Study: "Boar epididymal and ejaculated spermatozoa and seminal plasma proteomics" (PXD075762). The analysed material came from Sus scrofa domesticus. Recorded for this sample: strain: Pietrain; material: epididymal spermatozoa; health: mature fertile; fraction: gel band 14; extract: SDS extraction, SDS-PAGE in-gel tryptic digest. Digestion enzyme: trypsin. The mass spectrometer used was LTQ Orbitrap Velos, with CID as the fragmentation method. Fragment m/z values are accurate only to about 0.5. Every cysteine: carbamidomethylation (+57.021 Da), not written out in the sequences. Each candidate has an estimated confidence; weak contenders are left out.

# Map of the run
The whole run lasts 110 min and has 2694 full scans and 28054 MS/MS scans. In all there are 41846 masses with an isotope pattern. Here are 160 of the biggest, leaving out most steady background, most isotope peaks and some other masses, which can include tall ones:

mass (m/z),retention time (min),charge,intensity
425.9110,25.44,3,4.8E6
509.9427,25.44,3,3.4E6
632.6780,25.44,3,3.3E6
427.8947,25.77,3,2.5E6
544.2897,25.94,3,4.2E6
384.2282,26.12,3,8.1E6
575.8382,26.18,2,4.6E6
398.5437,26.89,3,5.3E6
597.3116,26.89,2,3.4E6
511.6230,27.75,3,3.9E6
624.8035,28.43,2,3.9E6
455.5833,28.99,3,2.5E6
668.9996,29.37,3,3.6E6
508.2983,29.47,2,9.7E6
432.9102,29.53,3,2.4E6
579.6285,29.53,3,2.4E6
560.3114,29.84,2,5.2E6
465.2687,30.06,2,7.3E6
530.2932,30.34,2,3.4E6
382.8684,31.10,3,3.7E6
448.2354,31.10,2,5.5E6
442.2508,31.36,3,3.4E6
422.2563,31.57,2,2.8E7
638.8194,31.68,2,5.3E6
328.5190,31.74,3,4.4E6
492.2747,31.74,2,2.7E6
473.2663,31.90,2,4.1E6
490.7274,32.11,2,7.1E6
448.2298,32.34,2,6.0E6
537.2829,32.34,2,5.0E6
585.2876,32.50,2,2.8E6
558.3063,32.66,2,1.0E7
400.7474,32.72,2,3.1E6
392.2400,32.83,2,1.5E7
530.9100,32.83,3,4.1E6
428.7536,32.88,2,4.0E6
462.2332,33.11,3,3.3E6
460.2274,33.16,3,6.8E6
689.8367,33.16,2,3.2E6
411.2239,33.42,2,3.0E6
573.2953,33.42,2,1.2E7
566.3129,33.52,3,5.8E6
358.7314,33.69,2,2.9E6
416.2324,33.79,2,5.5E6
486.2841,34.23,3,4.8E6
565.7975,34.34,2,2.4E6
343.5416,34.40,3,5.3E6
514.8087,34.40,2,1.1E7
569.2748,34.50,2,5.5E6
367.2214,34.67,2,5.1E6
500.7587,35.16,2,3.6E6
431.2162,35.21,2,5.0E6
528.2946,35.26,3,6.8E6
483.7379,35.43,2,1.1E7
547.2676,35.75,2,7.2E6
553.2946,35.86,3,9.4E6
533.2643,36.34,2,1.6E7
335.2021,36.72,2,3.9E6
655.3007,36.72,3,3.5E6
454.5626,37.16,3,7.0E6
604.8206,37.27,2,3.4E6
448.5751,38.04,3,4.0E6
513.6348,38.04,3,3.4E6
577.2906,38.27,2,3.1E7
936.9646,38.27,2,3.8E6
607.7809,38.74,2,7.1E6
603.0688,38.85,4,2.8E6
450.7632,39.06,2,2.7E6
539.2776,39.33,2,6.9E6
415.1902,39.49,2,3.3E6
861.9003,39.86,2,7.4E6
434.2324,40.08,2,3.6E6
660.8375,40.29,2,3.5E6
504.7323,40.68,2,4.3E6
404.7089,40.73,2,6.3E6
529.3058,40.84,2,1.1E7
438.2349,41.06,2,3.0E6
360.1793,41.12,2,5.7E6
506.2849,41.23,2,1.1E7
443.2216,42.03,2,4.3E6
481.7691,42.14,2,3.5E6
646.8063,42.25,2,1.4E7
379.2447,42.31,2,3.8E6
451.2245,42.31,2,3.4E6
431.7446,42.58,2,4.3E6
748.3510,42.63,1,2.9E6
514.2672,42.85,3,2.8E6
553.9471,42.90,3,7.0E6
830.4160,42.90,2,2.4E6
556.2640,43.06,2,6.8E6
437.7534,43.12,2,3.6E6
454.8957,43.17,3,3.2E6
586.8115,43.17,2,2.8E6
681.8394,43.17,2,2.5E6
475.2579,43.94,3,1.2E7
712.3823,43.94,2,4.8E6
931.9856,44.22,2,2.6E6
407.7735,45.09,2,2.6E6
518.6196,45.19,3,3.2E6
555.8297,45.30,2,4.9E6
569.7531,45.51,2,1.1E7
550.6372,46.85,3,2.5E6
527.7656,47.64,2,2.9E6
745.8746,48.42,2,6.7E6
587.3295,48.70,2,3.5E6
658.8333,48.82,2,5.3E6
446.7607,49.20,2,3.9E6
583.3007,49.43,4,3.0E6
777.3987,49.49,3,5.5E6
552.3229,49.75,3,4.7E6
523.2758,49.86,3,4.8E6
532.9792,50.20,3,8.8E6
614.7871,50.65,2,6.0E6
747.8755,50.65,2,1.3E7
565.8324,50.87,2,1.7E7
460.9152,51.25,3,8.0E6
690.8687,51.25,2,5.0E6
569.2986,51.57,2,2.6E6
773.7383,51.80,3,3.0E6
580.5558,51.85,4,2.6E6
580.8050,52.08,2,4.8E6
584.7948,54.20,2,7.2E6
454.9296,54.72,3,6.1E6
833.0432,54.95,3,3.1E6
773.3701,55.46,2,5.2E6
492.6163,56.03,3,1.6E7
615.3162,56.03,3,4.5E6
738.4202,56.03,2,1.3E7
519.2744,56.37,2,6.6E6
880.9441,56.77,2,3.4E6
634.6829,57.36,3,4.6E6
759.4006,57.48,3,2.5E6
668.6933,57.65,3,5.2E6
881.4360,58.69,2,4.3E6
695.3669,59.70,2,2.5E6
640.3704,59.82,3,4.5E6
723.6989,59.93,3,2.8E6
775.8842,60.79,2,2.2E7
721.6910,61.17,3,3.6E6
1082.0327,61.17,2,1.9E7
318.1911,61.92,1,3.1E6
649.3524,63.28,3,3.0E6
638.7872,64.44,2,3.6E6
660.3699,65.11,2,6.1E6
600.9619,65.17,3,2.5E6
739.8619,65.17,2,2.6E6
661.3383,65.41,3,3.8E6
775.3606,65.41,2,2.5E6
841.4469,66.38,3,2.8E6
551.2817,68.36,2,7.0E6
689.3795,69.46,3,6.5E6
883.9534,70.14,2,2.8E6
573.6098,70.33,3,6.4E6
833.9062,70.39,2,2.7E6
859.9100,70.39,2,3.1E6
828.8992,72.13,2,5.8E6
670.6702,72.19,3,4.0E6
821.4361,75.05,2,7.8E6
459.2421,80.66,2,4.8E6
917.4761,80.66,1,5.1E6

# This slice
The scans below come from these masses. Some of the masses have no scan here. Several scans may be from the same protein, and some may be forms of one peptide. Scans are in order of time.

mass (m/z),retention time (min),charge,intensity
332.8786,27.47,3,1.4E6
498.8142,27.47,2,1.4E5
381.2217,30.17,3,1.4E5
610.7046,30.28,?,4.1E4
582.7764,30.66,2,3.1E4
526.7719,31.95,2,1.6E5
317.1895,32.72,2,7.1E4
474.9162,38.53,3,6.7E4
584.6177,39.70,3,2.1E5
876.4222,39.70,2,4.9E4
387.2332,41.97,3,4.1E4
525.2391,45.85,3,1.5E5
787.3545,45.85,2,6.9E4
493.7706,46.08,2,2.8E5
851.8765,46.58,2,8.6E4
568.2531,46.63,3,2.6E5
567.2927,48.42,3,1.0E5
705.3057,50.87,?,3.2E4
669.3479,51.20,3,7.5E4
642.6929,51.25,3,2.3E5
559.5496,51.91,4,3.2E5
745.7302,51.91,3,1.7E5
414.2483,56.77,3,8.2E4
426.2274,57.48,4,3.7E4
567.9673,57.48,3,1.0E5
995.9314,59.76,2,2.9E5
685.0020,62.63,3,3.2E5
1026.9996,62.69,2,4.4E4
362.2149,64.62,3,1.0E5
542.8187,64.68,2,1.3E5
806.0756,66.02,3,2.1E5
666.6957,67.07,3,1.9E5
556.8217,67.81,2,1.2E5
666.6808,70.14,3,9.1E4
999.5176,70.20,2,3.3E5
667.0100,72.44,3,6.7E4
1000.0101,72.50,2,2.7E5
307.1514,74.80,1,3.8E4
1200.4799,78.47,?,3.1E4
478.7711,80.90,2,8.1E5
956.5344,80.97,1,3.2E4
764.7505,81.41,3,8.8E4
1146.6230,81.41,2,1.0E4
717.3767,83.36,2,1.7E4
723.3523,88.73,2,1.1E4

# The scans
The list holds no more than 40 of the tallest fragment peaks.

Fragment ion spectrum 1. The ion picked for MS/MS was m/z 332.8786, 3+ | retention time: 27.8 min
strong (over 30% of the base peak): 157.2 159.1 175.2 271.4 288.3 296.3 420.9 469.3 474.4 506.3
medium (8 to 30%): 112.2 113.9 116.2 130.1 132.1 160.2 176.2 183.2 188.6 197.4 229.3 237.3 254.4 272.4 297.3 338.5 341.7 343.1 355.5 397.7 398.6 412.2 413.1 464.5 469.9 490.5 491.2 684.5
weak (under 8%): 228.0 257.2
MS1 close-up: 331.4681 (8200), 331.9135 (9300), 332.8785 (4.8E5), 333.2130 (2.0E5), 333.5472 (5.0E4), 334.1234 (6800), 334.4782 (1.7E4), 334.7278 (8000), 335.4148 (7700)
Peak annotations: {"175.2": "y1", "288.3": "y2", "474.4": "y3", "684.5": "y5", "343.1": "y5++", "420.9": "y6++", "355.5": "b5++", "296.3": "b2-NH3", "157.2": "y1-H2O or b2++", "159.1": "immonium W"}
Candidates:
1. RRPLWLR | 99%

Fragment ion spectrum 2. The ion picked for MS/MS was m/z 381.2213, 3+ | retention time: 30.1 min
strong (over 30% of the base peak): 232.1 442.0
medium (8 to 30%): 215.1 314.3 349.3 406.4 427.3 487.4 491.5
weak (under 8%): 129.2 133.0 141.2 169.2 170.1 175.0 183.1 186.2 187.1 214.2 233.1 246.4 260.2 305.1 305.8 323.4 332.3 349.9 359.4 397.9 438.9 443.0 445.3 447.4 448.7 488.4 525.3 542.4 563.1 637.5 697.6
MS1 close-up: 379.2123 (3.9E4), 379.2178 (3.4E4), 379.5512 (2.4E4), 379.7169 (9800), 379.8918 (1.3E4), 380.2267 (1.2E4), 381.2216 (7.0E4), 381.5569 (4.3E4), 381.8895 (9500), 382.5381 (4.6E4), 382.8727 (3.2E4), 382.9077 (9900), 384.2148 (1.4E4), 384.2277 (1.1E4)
Peak annotations: {"246.4": "y2", "359.4": "y3", "487.4": "y4", "697.6": "y6", "349.3": "y6++", "406.4": "y7++", "442.0": "y8++", "491.5": "y9++", "260.2": "b2", "445.3": "b4", "542.4": "b5", "427.3": "b4-H2O", "525.3": "b5-NH3", "232.1": "a2", "488.4": "y4 isotope"}
Candidates:
1. CVANPIKLAR | 99%

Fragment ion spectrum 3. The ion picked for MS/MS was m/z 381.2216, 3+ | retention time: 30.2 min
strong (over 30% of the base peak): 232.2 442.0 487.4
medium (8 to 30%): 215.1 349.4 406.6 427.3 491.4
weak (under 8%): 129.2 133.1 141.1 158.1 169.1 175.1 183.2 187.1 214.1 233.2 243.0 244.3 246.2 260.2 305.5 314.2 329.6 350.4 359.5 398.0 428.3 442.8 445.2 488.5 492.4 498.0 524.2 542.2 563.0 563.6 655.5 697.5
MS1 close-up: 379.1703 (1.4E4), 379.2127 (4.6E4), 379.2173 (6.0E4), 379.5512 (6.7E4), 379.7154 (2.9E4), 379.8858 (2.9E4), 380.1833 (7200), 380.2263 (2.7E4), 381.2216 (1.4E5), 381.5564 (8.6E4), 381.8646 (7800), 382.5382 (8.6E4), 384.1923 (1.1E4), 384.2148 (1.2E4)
Same precursor as scan 2 and at about the same time. The peaks in common include that scan's b5, y2, y4, y6, y6++, y7++, y8++ and y9++.
Peak annotations: {"175.1": "y1", "246.2": "y2", "487.4": "y4", "697.5": "y6", "349.4": "y6++", "406.6": "y7++", "442.0": "y8++", "491.4": "y9++", "260.2": "b2", "445.2": "b4", "542.2": "b5", "655.5": "b6", "158.1": "y1-NH3", "427.3": "b4-H2O", "133.1": "a1", "232.2": "a2", "428.3": "b4-H2O isotope", "488.5": "y4 isotope"}
Candidates:
1. CVANPIKLAR | 99%

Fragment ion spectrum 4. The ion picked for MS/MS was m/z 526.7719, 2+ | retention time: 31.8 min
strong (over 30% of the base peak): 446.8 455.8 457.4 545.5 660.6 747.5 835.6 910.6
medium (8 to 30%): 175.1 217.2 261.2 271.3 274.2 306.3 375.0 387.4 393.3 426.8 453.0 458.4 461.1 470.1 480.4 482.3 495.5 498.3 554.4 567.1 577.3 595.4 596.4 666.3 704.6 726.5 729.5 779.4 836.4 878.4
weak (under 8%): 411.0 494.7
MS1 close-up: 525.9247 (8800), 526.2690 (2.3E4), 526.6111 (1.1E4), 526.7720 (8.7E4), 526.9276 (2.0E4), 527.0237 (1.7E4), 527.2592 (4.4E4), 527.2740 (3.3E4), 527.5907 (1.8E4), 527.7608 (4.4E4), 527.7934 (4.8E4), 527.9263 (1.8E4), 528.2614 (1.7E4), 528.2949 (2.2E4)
Peak annotations: {"274.2": "y2", "387.4": "y3", "458.4": "y4", "545.5": "y5", "660.6": "y6", "747.5": "y7", "910.6": "y8", "455.8": "y8++", "306.3": "b3", "393.3": "b4", "595.4": "b6", "666.3": "b7", "779.4": "b8", "878.4": "b9", "729.5": "y7-H2O", "577.3": "b6-H2O"}
Candidates:
1. AAYSDSALVR | 99%

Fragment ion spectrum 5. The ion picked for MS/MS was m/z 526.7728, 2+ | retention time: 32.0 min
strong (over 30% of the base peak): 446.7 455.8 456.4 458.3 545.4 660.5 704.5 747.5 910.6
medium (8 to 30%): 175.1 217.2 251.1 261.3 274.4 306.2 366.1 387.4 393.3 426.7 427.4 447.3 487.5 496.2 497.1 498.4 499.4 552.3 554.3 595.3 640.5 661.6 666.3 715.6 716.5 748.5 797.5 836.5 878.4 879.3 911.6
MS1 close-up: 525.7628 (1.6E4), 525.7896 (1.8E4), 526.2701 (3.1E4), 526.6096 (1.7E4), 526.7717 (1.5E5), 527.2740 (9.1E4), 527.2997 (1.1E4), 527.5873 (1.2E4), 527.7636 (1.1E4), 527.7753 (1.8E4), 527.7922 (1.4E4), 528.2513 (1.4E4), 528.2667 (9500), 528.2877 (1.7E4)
The same precursor as scan 4 and at about the same time. The peaks in common include that scan's y2, y3, y4, y5, y6, y7, y8 and y8++.
Peak annotations: {"175.1": "y1", "274.4": "y2", "387.4": "y3", "458.3": "y4", "545.4": "y5", "660.5": "y6", "747.5": "y7", "910.6": "y8", "455.8": "y8++", "306.2": "b3", "393.3": "b4", "595.3": "b6", "666.3": "b7", "878.4": "b9", "661.6": "y6 isotope", "748.5": "y7 isotope", "879.3": "b9 isotope", "911.6": "y8 isotope"}
Candidates:
1. AAYSDSALVR | 99%

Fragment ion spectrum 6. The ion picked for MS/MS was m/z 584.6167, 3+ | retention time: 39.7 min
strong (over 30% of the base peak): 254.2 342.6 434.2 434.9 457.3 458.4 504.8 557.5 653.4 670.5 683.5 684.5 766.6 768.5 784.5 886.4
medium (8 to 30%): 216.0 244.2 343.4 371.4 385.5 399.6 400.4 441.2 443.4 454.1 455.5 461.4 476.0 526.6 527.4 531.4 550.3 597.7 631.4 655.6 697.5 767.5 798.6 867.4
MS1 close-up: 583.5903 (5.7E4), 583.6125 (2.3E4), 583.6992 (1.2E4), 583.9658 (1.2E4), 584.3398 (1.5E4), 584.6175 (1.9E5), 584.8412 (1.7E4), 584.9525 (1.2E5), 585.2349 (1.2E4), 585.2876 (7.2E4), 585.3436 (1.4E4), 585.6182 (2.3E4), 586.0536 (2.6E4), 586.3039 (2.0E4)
Peak annotations: {"400.4": "y4", "457.3": "y5", "683.5": "y7", "443.4": "y9++", "550.3": "y11++", "653.4": "b5", "766.6": "b6", "526.6": "b9-H2O++", "867.4": "b7 or y9-H2O", "767.5": "b6 isotope"}
Candidates:
1. HLCEILTSDPEGGPAR | 99%

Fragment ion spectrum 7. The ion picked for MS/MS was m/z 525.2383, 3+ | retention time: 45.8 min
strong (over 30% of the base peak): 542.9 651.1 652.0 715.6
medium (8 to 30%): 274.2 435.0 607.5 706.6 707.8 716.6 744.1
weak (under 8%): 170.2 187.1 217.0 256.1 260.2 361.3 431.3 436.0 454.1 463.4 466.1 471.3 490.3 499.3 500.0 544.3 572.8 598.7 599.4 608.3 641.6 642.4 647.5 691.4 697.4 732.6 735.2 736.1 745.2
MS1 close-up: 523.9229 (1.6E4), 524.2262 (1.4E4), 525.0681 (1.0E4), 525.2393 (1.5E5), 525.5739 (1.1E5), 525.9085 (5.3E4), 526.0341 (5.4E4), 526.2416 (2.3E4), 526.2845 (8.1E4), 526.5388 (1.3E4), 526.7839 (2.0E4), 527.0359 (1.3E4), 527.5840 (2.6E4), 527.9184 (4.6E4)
Peak annotations: {"435.0": "y6++", "542.9": "y8++", "607.5": "y9++", "651.1": "y10++", "715.6": "y11++", "744.1": "y12++", "274.2": "b3", "361.3": "b4", "490.3": "b5", "647.5": "y4-NH3", "706.6": "y11-H2O++ or b7"}
Candidates:
1. SGESESEGFFWRR | 99%

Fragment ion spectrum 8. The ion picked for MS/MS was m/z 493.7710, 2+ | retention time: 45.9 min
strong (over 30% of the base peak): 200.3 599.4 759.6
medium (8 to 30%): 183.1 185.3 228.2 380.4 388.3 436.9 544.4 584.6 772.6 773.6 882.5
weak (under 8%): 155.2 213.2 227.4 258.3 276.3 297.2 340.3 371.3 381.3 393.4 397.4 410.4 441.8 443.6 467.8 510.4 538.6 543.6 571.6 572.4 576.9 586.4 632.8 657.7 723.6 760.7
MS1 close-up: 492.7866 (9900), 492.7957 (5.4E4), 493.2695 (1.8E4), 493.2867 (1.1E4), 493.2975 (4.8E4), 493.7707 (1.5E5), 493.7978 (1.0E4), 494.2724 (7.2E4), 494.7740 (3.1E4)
Peak annotations: {"276.3": "y2", "599.4": "y5", "759.6": "y6", "380.4": "y6++", "436.9": "y7++", "228.2": "b2", "388.3": "b3", "258.3": "y2-H2O", "200.3": "a2", "760.7": "y6 isotope"}
Candidates:
1. NLCLPIEK | 95%

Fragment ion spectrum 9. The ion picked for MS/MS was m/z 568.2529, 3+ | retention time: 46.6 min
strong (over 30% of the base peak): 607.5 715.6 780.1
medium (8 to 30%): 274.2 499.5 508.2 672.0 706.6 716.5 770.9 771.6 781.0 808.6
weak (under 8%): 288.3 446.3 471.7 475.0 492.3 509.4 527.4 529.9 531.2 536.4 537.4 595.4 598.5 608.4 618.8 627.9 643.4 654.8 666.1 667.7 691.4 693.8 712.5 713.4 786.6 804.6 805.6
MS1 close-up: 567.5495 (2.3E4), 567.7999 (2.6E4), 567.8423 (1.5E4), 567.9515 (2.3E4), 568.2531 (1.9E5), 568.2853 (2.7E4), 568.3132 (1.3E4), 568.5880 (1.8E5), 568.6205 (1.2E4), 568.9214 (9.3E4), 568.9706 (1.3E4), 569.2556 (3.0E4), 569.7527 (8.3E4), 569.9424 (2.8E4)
Peak annotations: {"508.2": "y3", "712.5": "y5", "499.5": "y7++", "607.5": "y9++", "715.6": "y11++", "780.1": "y12++", "808.6": "y13++", "274.2": "b3", "770.9": "y12-H2O++", "672.0": "b12++ or y10++", "706.6": "y11-H2O++ or b7"}
Candidates:
1. SGESESEREGFFWR | 99%

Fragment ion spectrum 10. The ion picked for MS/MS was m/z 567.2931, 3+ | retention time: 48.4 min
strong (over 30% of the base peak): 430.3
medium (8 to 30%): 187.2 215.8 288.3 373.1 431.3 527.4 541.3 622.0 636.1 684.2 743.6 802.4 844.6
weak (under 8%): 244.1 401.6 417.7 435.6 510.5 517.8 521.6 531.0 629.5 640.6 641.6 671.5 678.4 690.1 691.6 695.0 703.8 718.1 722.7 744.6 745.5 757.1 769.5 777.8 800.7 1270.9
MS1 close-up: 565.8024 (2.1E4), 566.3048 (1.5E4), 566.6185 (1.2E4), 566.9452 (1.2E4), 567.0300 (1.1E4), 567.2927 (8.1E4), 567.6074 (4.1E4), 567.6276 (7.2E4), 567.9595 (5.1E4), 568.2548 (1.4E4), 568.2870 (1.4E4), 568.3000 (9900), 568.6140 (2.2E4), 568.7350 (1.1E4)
Peak annotations: {"430.3": "y4", "215.8": "y4++", "745.5": "y6", "373.1": "y6++", "802.4": "y7", "401.6": "y7++", "531.0": "y9++", "527.4": "b5", "769.5": "b7", "636.1": "b11++", "244.1": "y2-H2O", "541.3": "y5-H2O", "684.2": "b12++ or y12-H2O++", "431.3": "y4 isotope"}
Candidates:
1. GKELVLEEGWEPASR | 99%

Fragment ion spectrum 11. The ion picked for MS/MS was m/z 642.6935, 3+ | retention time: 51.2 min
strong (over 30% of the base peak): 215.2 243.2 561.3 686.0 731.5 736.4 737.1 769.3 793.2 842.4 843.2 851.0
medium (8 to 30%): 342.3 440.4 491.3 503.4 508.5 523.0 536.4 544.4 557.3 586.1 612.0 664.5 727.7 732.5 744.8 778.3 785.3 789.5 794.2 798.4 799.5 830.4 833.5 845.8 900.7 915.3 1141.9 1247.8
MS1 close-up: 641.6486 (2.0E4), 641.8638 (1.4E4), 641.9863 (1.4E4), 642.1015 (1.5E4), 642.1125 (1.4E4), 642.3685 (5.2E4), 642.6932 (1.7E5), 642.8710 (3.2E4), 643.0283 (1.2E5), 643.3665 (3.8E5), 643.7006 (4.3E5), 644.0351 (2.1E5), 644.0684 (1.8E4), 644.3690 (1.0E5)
Peak annotations: {"544.4": "y4", "785.3": "y6", "586.1": "y9++", "686.0": "y11++", "736.4": "y12++", "491.3": "y12+++", "793.2": "y13++", "842.4": "y14++", "243.2": "b2", "342.3": "b3", "833.5": "y14-H2O++", "215.2": "a2"}
Candidates:
1. LEVLTAEKEQLQQQLR | 90%

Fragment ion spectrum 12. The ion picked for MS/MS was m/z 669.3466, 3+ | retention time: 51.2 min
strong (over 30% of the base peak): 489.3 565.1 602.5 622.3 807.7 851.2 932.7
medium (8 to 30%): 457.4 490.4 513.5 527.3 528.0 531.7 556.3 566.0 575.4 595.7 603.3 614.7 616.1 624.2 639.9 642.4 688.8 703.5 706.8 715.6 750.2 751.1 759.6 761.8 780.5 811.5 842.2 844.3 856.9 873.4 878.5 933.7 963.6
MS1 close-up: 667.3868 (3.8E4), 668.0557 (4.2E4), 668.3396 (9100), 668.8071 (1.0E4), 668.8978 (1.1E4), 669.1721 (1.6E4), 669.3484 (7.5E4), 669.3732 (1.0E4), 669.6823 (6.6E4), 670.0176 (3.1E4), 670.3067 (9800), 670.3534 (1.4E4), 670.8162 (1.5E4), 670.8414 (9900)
Peak annotations: {"489.3": "y4", "602.5": "y5", "715.6": "y6", "565.1": "y9++", "614.7": "y10++", "706.8": "y12++", "750.2": "y13++", "807.7": "y14++", "851.2": "y15++", "932.7": "y16++", "622.3": "y16+++", "878.5": "b9", "759.6": "b14++", "490.4": "y4 isotope", "603.3": "y5 isotope"}
Candidates:
1. AAYSDSALVRQEILGQER | 99%

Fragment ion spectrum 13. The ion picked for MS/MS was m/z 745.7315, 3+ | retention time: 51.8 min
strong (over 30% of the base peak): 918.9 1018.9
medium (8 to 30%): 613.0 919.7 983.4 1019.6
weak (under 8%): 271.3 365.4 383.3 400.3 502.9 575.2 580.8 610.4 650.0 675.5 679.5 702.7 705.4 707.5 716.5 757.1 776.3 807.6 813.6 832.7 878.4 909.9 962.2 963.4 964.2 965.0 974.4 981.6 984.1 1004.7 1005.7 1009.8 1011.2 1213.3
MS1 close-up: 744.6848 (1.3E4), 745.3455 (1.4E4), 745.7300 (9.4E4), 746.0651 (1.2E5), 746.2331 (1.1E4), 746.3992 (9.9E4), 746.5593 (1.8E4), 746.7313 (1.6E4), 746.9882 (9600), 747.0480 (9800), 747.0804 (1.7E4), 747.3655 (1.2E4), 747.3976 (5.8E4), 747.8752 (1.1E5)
Peak annotations: {"1004.7": "y8", "502.9": "y8++", "675.5": "y11++", "757.1": "y12++", "813.6": "y13++", "918.9": "y15++", "613.0": "y15+++", "983.4": "y16++", "1018.9": "y17++", "271.3": "b3", "400.3": "b4", "610.4": "b6", "705.4": "b7-H2O"}
Candidates:
1. AQAEPLLYETDKGEVFLRR | 90%

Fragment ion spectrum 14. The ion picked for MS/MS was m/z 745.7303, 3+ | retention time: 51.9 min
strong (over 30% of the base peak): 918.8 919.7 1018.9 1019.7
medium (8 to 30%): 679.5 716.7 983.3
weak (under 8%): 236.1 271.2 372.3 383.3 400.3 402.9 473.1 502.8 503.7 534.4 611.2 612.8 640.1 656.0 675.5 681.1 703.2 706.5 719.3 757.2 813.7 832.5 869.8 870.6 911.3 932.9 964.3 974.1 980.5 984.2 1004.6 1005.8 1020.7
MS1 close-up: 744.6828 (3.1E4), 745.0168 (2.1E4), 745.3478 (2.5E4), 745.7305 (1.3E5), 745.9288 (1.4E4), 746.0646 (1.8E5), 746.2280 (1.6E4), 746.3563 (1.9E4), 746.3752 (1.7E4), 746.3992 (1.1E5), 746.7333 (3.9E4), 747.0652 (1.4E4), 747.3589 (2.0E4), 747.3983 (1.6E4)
The same precursor as scan 13 and at about the same time. The peaks in common include scan 13's b4, y8, y8++, y11++, y12++, y15++, y16++ and y17++.
Peak annotations: {"1004.6": "y8", "502.8": "y8++", "675.5": "y11++", "757.2": "y12++", "918.8": "y15++", "983.3": "y16++", "1018.9": "y17++", "679.5": "y17+++", "271.2": "b3", "400.3": "b4"}
Candidates:
1. AQAEPLLYETDKGEVFLRR | 99%

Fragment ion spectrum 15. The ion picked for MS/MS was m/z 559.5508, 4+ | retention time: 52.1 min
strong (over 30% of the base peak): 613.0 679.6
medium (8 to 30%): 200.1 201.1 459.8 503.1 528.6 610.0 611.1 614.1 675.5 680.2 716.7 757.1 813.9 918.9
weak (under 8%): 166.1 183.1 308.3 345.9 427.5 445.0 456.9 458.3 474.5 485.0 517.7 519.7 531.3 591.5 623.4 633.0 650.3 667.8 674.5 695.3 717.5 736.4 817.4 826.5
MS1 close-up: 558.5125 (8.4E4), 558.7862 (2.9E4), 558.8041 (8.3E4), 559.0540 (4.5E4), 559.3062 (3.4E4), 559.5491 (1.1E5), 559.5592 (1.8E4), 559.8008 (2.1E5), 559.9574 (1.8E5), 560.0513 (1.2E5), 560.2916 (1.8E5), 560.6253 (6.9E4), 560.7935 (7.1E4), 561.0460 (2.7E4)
The same neutral mass as scan 13, in a different charge state and at about the same time. Shared peaks include scan 13's y8++, y11++, y12++, y15++ and y15+++.
Peak annotations: {"166.1": "y2++", "591.5": "y4", "345.9": "y5++", "503.1": "y8++", "675.5": "y11++", "757.1": "y12++", "918.9": "y15++", "613.0": "y15+++", "679.6": "y17+++", "200.1": "b2", "680.2": "b12++", "183.1": "b2-NH3"}
Candidates:
1. AQAEPLLYETDKGEVFLRR | 99%

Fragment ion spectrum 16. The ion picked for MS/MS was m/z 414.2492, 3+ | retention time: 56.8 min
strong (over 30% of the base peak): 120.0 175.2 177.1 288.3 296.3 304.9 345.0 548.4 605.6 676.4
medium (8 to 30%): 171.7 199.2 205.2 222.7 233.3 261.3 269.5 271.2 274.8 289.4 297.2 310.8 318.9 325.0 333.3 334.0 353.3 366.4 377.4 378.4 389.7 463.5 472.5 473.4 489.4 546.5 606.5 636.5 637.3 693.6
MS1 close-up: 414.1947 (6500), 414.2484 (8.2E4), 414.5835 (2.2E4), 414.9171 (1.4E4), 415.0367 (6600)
Peak annotations: {"175.2": "y1", "288.3": "y2", "548.4": "y4", "605.6": "y5", "171.7": "b3++", "489.4": "b4", "636.5": "b5", "693.6": "b6", "271.2": "y2-NH3", "318.9": "b5++ or b8+++", "120.0": "immonium F", "606.5": "y5 isotope"}
Candidates:
1. KRGFFGFLLR | 99%

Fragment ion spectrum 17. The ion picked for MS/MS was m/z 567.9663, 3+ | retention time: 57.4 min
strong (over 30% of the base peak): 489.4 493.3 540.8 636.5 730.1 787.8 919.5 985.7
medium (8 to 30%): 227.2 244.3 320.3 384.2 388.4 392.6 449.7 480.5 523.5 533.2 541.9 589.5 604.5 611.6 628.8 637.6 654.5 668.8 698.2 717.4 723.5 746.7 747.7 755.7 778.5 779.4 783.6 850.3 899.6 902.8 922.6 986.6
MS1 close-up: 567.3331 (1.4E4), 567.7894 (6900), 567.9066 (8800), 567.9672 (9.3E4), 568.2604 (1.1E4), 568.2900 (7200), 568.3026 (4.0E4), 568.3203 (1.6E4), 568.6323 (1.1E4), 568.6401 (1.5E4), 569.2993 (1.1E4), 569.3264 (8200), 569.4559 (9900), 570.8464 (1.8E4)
Peak annotations: {"388.4": "y3", "489.4": "y4", "636.5": "y5", "783.6": "y6", "392.6": "y6++", "985.7": "y8", "493.3": "y8++", "730.1": "y13++", "787.8": "y14++", "244.3": "b2", "604.5": "b6", "717.4": "b7", "919.5": "b9", "227.2": "b2-NH3", "778.5": "b14++ or y14-H2O++", "637.6": "y5 isotope", "986.6": "y8 isotope"}
Candidates:
1. KN[Deamidated]GM[Oxidation]VGLSDFFTLKK | 95%

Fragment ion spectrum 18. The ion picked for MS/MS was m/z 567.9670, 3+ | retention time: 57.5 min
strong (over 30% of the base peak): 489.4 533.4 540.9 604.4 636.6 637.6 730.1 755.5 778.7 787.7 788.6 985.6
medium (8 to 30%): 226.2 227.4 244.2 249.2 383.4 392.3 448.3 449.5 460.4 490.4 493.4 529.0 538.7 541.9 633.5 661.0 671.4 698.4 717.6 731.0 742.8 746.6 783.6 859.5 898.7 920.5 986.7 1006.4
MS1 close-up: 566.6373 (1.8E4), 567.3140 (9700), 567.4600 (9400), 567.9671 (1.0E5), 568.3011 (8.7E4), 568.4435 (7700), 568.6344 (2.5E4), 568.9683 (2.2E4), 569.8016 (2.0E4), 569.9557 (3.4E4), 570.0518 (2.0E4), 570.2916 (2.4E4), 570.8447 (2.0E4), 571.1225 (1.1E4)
Same precursor as scan 17 and at about the same time. The peaks in common include scan 17's y4, y5, y6, y6++, y8, y8++, y13++ and y14++.
Peak annotations: {"489.4": "y4", "636.6": "y5", "783.6": "y6", "392.3": "y6++", "898.7": "y7", "985.6": "y8", "493.4": "y8++", "730.1": "y13++", "787.7": "y14++", "244.2": "b2", "448.3": "b4", "604.4": "b6", "717.6": "b7", "460.4": "b9++", "778.7": "b14++", "226.2": "b2-H2O", "490.4": "y4 isotope", "986.7": "y8 isotope"}
Candidates:
1. KN[Deamidated]GM[Oxidation]VGLSDFFTLKK | 95%

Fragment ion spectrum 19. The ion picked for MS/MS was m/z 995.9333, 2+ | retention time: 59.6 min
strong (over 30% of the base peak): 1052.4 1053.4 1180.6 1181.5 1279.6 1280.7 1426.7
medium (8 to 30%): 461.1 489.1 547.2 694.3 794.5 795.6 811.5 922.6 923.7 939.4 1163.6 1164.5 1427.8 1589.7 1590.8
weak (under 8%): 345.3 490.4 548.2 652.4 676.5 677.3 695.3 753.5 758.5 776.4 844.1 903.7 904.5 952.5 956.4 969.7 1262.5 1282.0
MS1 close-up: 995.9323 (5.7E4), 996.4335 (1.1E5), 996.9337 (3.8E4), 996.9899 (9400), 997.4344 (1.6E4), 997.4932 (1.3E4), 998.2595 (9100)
Peak annotations: -
Candidates: no confident match

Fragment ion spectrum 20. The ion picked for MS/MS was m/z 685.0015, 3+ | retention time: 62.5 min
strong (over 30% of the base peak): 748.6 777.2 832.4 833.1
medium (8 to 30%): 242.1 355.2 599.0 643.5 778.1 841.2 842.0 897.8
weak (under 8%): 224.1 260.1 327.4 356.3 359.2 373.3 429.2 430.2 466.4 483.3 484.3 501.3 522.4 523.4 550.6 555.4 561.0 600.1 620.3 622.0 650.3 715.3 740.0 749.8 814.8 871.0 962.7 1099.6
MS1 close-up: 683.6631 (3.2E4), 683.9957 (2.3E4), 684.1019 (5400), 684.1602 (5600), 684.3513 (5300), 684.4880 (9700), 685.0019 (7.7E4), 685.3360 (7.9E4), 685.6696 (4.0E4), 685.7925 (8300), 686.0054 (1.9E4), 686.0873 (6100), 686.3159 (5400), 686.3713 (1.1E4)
Peak annotations: {"650.3": "y4", "1099.6": "y8", "643.5": "y10++", "748.6": "y12++", "777.2": "y13++", "841.2": "y14++", "897.8": "y15++", "599.0": "y15+++", "260.1": "b3", "373.3": "b4", "501.3": "b5", "242.1": "b3-H2O", "355.2": "b4-H2O", "483.3": "b5-H2O", "832.4": "y14-H2O++ or y14-NH3++", "356.3": "b4-H2O isotope"}
Candidates:
1. DGSIQGPLSVHAIQEWCR | 99%

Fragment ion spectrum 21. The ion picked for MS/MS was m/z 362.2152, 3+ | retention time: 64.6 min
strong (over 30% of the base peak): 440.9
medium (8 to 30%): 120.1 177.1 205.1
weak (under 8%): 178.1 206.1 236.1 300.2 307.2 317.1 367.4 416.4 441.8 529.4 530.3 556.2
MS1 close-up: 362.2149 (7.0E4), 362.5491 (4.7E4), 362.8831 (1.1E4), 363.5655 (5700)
Peak annotations: {"440.9": "y7++", "177.1": "a2", "205.1": "b2 or b4++", "120.1": "immonium F"}
Candidates:
1. GFFGFLLRK | 99%

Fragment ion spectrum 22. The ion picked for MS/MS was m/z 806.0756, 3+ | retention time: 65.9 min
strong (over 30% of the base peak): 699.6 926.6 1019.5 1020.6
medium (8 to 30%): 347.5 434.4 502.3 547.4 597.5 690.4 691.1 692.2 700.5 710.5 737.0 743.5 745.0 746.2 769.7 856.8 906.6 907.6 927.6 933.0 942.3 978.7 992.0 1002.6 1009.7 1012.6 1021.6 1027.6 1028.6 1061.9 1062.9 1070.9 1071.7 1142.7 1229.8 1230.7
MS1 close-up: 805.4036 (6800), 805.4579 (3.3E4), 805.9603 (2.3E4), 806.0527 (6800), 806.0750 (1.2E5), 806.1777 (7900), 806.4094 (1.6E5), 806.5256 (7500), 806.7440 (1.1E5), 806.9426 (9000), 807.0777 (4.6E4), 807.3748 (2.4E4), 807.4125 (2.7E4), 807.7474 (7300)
Peak annotations: {"347.5": "y3", "434.4": "y4", "547.4": "y5", "710.5": "y6", "926.6": "y8", "1027.6": "y9", "1142.7": "y10", "1229.8": "y11", "699.6": "y13++", "942.3": "y17++", "1070.9": "y20++", "906.6": "b8", "1019.5": "b9", "746.2": "b14++", "992.0": "b18++", "1009.7": "y9-H2O", "1002.6": "b9-NH3", "737.0": "b14-H2O++", "927.6": "y8 isotope", "1020.6": "b9 isotope", "1028.6": "y9 isotope", "1230.7": "y11 isotope"}
Candidates:
1. YLSGLDKEIPASDTESYLSSLK | 99%

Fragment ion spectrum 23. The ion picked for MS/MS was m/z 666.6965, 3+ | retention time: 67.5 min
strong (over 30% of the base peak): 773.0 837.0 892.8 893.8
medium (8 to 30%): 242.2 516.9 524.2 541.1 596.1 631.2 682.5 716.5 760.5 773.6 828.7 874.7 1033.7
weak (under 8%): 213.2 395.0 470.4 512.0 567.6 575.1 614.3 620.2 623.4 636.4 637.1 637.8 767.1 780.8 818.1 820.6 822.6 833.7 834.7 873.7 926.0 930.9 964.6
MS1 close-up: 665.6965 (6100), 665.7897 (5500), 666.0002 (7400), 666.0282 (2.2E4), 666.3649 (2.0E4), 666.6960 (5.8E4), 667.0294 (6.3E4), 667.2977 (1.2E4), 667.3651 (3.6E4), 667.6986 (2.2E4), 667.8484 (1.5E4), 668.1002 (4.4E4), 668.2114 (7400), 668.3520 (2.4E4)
Peak annotations: {"716.5": "y11++", "773.0": "y12++", "837.0": "y13++", "893.8": "y14++", "596.1": "y14+++", "213.2": "b2", "567.6": "b5", "682.5": "b6", "470.4": "b8++", "242.2": "y2-H2O"}
Candidates:
1. VLLQLDPCENKIEWIK | 90%

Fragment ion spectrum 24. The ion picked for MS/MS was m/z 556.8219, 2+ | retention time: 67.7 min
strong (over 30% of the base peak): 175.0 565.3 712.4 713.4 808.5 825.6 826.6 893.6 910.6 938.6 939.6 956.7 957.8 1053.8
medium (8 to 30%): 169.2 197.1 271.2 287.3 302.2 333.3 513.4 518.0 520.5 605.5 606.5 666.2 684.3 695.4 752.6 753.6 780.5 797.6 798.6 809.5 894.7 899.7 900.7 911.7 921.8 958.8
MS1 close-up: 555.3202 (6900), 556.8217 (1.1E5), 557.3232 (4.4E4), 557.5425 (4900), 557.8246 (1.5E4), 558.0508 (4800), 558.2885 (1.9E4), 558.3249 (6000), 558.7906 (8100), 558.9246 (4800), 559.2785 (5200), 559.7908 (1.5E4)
Compared with scan 16, the neutral mass is about 128.10 Da lighter. Shared peaks include that scan's y1 and y5. Moved by the same mass: scan 16's b6 to 565.3 (b5 here).
Peak annotations: {"175.0": "y1", "605.5": "y5", "752.6": "y6", "899.7": "y7", "956.7": "y8", "565.3": "b5", "712.4": "b6", "825.6": "b7", "938.6": "b8", "197.1": "b2-NH3", "695.4": "b6-NH3", "808.5": "b7-NH3", "333.3": "a3", "797.6": "a7", "606.5": "y5 isotope", "713.4": "b6 isotope", "809.5": "b7-NH3 isotope", "957.8": "y8 isotope"}
Candidates:
1. RGFFGFLLR | 99%

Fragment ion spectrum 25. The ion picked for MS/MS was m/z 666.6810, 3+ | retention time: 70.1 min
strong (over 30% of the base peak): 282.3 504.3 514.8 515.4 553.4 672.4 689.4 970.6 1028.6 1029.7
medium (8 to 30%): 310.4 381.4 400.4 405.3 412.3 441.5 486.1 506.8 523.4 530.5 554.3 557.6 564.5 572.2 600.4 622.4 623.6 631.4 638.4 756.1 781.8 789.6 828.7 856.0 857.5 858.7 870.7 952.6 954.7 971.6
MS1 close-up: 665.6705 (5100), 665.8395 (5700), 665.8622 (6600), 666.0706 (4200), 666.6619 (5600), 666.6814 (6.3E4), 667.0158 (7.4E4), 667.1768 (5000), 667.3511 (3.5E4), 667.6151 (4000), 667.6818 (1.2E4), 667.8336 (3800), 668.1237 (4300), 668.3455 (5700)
Peak annotations: {"405.3": "y3", "504.3": "y4", "1028.6": "y9", "514.8": "y9++", "689.4": "b7", "857.5": "b9", "970.6": "b10", "486.1": "b10++", "672.4": "b7-NH3", "971.6": "b10 isotope", "1029.7": "y9 isotope"}
Candidates:
1. FAADNGIPAIPGEQLVTER | 90%

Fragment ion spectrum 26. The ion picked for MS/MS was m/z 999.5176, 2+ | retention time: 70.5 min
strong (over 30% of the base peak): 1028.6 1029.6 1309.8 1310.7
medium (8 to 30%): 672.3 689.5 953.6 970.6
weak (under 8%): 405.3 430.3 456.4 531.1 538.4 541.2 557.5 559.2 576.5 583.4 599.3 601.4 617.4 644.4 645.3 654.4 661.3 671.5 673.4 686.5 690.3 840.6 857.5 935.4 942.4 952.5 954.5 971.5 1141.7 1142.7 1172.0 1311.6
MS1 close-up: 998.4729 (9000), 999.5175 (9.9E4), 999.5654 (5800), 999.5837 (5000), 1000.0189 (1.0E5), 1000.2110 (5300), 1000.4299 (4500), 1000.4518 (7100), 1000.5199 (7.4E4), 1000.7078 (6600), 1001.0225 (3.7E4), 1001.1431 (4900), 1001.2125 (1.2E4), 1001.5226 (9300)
The same neutral mass as scan 25, at another charge and at about the same time. Recurring here: scan 25's b7, b10 and y9.
Peak annotations: {"617.4": "y5", "1028.6": "y9", "1141.7": "y10", "1309.8": "y12", "689.5": "b7", "970.6": "b10", "559.2": "b6-NH3", "671.5": "b7-H2O", "672.3": "b7-NH3", "840.6": "b9-NH3", "952.5": "b10-H2O", "953.6": "b10-NH3", "673.4": "b7-NH3 isotope", "690.3": "b7 isotope", "954.5": "b10-NH3 isotope", "971.5": "b10 isotope", "1029.6": "y9 isotope", "1310.7": "y12 isotope"}
Candidates:
1. FAADNGIPAIPGEQLVTER | 90%

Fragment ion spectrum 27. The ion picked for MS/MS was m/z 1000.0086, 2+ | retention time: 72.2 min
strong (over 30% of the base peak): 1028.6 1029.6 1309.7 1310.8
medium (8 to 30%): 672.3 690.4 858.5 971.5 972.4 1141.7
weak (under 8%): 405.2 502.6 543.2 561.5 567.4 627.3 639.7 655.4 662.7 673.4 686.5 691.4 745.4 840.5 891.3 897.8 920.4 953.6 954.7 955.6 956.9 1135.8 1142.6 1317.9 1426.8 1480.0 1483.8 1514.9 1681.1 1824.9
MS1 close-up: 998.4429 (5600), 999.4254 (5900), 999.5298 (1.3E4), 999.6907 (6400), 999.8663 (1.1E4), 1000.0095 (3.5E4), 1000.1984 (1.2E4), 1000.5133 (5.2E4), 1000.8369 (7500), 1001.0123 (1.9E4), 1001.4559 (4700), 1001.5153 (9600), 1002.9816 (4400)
Against scan 26, this peptide measures about 0.98 Da heavier. Recurring here: that scan's y9, y10 and y12.
Peak annotations: {"745.4": "y6", "1028.6": "y9", "1141.7": "y10", "1309.7": "y12", "655.4": "y12++", "1480.0": "y14", "891.3": "y17++", "690.4": "b7", "858.5": "b9", "971.5": "b10", "1824.9": "b18", "672.3": "b7-H2O", "840.5": "b9-H2O", "953.6": "b10-H2O", "691.4": "b7 isotope", "972.4": "b10 isotope", "1029.6": "y9 isotope", "1142.6": "y10 isotope", "1310.8": "y12 isotope"}
Candidates:
1. FAADN[Deamidated]GIPAIPGEQLVTER | 85%

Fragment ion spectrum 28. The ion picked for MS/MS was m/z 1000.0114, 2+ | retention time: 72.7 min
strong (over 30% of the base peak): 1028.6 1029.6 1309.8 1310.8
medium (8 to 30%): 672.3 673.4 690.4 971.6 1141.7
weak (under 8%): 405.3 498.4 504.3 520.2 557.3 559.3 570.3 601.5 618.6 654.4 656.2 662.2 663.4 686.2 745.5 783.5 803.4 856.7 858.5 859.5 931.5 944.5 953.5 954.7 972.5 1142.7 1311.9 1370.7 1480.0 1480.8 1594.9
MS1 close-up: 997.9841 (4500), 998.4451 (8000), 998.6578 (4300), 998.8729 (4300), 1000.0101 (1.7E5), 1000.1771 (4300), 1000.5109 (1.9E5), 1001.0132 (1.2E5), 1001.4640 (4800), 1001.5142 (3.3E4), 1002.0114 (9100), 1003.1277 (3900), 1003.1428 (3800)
The same precursor as scan 27. Recurring here: scan 27's b7, b9, b10, y6, y9, y10, y12 and y14.
Peak annotations: {"504.3": "y4", "745.5": "y6", "931.5": "y8", "1028.6": "y9", "1141.7": "y10", "1309.8": "y12", "1480.0": "y14", "520.2": "b5", "690.4": "b7", "858.5": "b9", "971.6": "b10", "559.3": "b6-H2O", "672.3": "b7-H2O", "673.4": "b7-NH3", "953.5": "b10-H2O", "859.5": "b9 isotope", "972.5": "b10 isotope", "1029.6": "y9 isotope", "1142.7": "y10 isotope", "1310.8": "y12 isotope"}
Candidates:
1. FAADN[Deamidated]GIPAIPGEQLVTER | 90%

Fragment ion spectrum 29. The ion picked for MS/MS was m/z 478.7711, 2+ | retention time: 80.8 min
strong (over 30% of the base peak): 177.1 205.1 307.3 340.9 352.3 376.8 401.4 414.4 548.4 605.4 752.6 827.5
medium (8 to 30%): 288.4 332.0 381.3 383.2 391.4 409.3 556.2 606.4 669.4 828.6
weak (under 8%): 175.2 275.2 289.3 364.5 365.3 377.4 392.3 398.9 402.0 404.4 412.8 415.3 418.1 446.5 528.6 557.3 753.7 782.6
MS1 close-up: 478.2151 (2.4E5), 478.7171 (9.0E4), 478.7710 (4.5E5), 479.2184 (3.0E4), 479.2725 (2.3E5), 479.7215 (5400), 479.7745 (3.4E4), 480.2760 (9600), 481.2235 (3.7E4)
Compared with scan 24, this peptide measures about 156.10 Da lighter. Shared peaks include that scan's y1, y5 and y6. Shifted by that mass: that scan's b5 to 409.3 (b4 here), b6 to 556.2 (b5 here), b7 to 669.4 (b6 here), b8 to 782.6 (b7 here).
Peak annotations: {"175.2": "y1", "288.4": "y2", "401.4": "y3", "548.4": "y4", "605.4": "y5", "752.6": "y6", "376.8": "y6++", "205.1": "b2", "352.3": "b3", "409.3": "b4", "556.2": "b5", "669.4": "b6", "782.6": "b7", "177.1": "a2", "381.3": "a4", "557.3": "b5 isotope", "606.4": "y5 isotope", "753.7": "y6 isotope"}
Candidates:
1. GFFGFLLR | 99%

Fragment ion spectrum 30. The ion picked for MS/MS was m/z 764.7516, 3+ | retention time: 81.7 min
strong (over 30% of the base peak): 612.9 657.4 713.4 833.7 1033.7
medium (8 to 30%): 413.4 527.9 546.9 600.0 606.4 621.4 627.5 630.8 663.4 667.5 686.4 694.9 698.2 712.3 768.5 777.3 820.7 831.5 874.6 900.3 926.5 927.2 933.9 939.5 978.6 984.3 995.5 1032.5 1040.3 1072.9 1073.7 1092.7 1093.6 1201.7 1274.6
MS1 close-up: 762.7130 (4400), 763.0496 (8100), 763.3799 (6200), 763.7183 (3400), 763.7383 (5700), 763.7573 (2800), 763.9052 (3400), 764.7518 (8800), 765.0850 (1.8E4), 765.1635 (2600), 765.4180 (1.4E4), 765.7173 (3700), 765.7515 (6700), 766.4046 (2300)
Peak annotations: {"621.4": "y5", "768.5": "y6", "995.5": "y8", "1092.7": "y9", "546.9": "y9++", "777.3": "y13++", "833.7": "y14++", "926.5": "y16++", "984.3": "y17++", "1033.7": "y18++", "627.5": "b6", "527.9": "b10-H2O++", "713.4": "b13++ or y12++", "1093.6": "y9 isotope"}
Candidates:
1. LLVDSVLQGFKPQVFPDAYR | 99%

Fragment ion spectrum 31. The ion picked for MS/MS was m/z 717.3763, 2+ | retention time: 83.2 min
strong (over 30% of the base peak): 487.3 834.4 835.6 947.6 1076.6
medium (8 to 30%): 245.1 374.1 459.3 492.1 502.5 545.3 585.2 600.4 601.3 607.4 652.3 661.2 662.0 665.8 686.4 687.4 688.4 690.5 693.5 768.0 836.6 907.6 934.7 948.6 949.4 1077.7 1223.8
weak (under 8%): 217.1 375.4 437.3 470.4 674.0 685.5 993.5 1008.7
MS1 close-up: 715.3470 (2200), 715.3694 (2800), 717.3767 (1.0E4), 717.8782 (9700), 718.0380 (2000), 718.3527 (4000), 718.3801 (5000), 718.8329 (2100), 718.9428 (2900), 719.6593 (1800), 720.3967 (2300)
Peak annotations: {"437.3": "y3", "687.4": "y5", "834.4": "y6", "947.6": "y7", "1076.6": "y8", "1223.8": "y9", "487.3": "b4", "470.4": "b4-NH3", "459.3": "a4", "600.4": "y4 or b5", "688.4": "y5 isotope", "835.6": "y6 isotope", "948.6": "y7 isotope", "1077.7": "y8 isotope"}
Candidates:
1. IPFEIFSYVYR | 99%

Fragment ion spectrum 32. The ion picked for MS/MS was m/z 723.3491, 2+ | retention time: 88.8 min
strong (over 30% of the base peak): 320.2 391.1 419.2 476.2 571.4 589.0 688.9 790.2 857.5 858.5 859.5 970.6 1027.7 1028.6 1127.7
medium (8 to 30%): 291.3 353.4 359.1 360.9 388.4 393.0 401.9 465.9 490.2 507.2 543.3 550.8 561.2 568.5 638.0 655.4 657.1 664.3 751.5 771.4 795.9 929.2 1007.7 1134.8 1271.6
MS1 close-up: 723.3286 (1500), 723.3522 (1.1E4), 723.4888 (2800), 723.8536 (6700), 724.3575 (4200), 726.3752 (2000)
Peak annotations: {"655.4": "y5", "857.5": "y7", "970.6": "y8", "1027.7": "y9", "320.2": "b3", "419.2": "b4", "476.2": "b5", "657.1": "y12-H2O++"}
Candidates:
1. N[Deamidated]GM[Oxidation]VGLSDFFTLK | 70%

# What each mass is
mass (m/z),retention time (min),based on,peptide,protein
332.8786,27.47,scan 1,RRPLWLR,a variant or close relative of Leucine-rich repeat-containing protein 37A2 (A0A287B9V6)
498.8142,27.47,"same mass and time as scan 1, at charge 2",RRPLWLR,a variant or close relative of Leucine-rich repeat-containing protein 37A2 (A0A287B9V6)
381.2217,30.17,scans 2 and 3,CVANPIKLAR,ASRGL1
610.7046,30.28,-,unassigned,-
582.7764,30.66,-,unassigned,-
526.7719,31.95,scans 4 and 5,AAYSDSALVR,Schlafen like 1 (A0A4X1W6J4)
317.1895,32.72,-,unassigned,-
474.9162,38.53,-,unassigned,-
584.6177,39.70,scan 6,HLCEILTSDPEGGPAR,ROPN1L
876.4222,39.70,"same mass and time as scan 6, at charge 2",HLCEILTSDPEGGPAR,ROPN1L
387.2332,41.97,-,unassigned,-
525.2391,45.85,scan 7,SGESESEGFFWRR,Leucine-rich repeat-containing protein 37A2 (A0A287B9V6)
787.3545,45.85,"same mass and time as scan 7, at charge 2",SGESESEGFFWRR,Leucine-rich repeat-containing protein 37A2 (A0A287B9V6)
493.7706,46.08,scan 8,NLCLPIEK,ROPN1L
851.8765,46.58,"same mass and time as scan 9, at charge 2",SGESESEREGFFWR,a variant or close relative of Leucine-rich repeat-containing protein 37A2 (A0A287B9V6)
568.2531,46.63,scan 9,SGESESEREGFFWR,a variant or close relative of Leucine-rich repeat-containing protein 37A2 (A0A287B9V6)
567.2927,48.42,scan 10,GKELVLEEGWEPASR,Schlafen like 1 (A0A4X1W6J4)
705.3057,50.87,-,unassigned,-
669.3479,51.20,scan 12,AAYSDSALVRQEILGQER,Schlafen like 1 (A0A4X1W6J4)
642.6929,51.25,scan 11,LEVLTAEKEQLQQQLR,Schlafen like 1 (A0A4X1W6J4)
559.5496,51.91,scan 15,AQAEPLLYETDKGEVFLRR,Schlafen like 1 (A0A4X1W6J4)
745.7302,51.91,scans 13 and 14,AQAEPLLYETDKGEVFLRR,Schlafen like 1 (A0A4X1W6J4)
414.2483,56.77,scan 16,KRGFFGFLLR,Leucine-rich repeat-containing protein 37A2 (A0A287B9V6)
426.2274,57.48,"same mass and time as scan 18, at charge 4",KN[Deamidated]GM[Oxidation]VGLSDFFTLKK,ROPN1L
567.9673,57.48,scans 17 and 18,KN[Deamidated]GM[Oxidation]VGLSDFFTLKK,ROPN1L
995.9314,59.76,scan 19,unassigned,-
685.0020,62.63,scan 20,DGSIQGPLSVHAIQEWCR,Schlafen like 1 (A0A4X1W6J4)
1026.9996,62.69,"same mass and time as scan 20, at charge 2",DGSIQGPLSVHAIQEWCR,Schlafen like 1 (A0A4X1W6J4)
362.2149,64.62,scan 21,GFFGFLLRK,Leucine-rich repeat-containing protein 37A2 (A0A287B9V6)
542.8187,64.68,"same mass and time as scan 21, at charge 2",GFFGFLLRK,Leucine-rich repeat-containing protein 37A2 (A0A287B9V6)
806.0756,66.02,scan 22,YLSGLDKEIPASDTESYLSSLK,ROPN1L
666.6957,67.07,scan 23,VLLQLDPCENKIEWIK,ROPN1L
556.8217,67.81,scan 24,RGFFGFLLR,Leucine-rich repeat-containing protein 37A2 (A0A287B9V6)
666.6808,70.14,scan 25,FAADNGIPAIPGEQLVTER,ASRGL1
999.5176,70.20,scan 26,FAADNGIPAIPGEQLVTER,ASRGL1
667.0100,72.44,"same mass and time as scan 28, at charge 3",FAADN[Deamidated]GIPAIPGEQLVTER,ASRGL1
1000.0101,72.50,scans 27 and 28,FAADN[Deamidated]GIPAIPGEQLVTER,ASRGL1
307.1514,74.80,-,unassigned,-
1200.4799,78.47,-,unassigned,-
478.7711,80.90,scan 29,GFFGFLLR,Leucine-rich repeat-containing protein 37A2 (A0A287B9V6)
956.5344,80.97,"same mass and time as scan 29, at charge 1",GFFGFLLR,Leucine-rich repeat-containing protein 37A2 (A0A287B9V6)
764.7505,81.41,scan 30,LLVDSVLQGFKPQVFPDAYR,Schlafen like 1 (A0A4X1W6J4)
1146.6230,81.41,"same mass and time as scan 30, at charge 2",LLVDSVLQGFKPQVFPDAYR,Schlafen like 1 (A0A4X1W6J4)
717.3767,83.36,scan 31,IPFEIFSYVYR,ROPN1L
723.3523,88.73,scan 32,N[Deamidated]GM[Oxidation]VGLSDFFTLK (uncertain),"ROPN1L, if the peptide is right"

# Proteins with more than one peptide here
- Scans 1, 7, 9, 16, 21, 24 and 29: 7 peptides of Leucine-rich repeat-containing protein 37A2 (LOC100626147, A0A287B9V6) or of its close relatives.
- Scans 2, 3, 25, 26, 27 and 28: 2 peptides of Isoaspartyl peptidase/L-asparaginase (ASRGL1, A0A4X1VGM4). These scans cover residues 98-107 and 126-144 of its 321 residues.
- Scans 4, 5, 10, 11, 12, 13, 14, 15, 20 and 30: 7 peptides of Schlafen like 1 (A0A4X1W6J4). These scans cover residues 128-142, 192-209, 281-300, 328-364 and 378-393 of its 405 residues.
- Scans 6, 8, 17, 18, 22, 23 and 31: 6 peptides of Ropporin-1-like protein (ROPN1L, A0A8D1L321). These scans cover residues 103-110, 113-128, 147-195 and 202-216 of its 218 residues. Scan 32 may belong here too.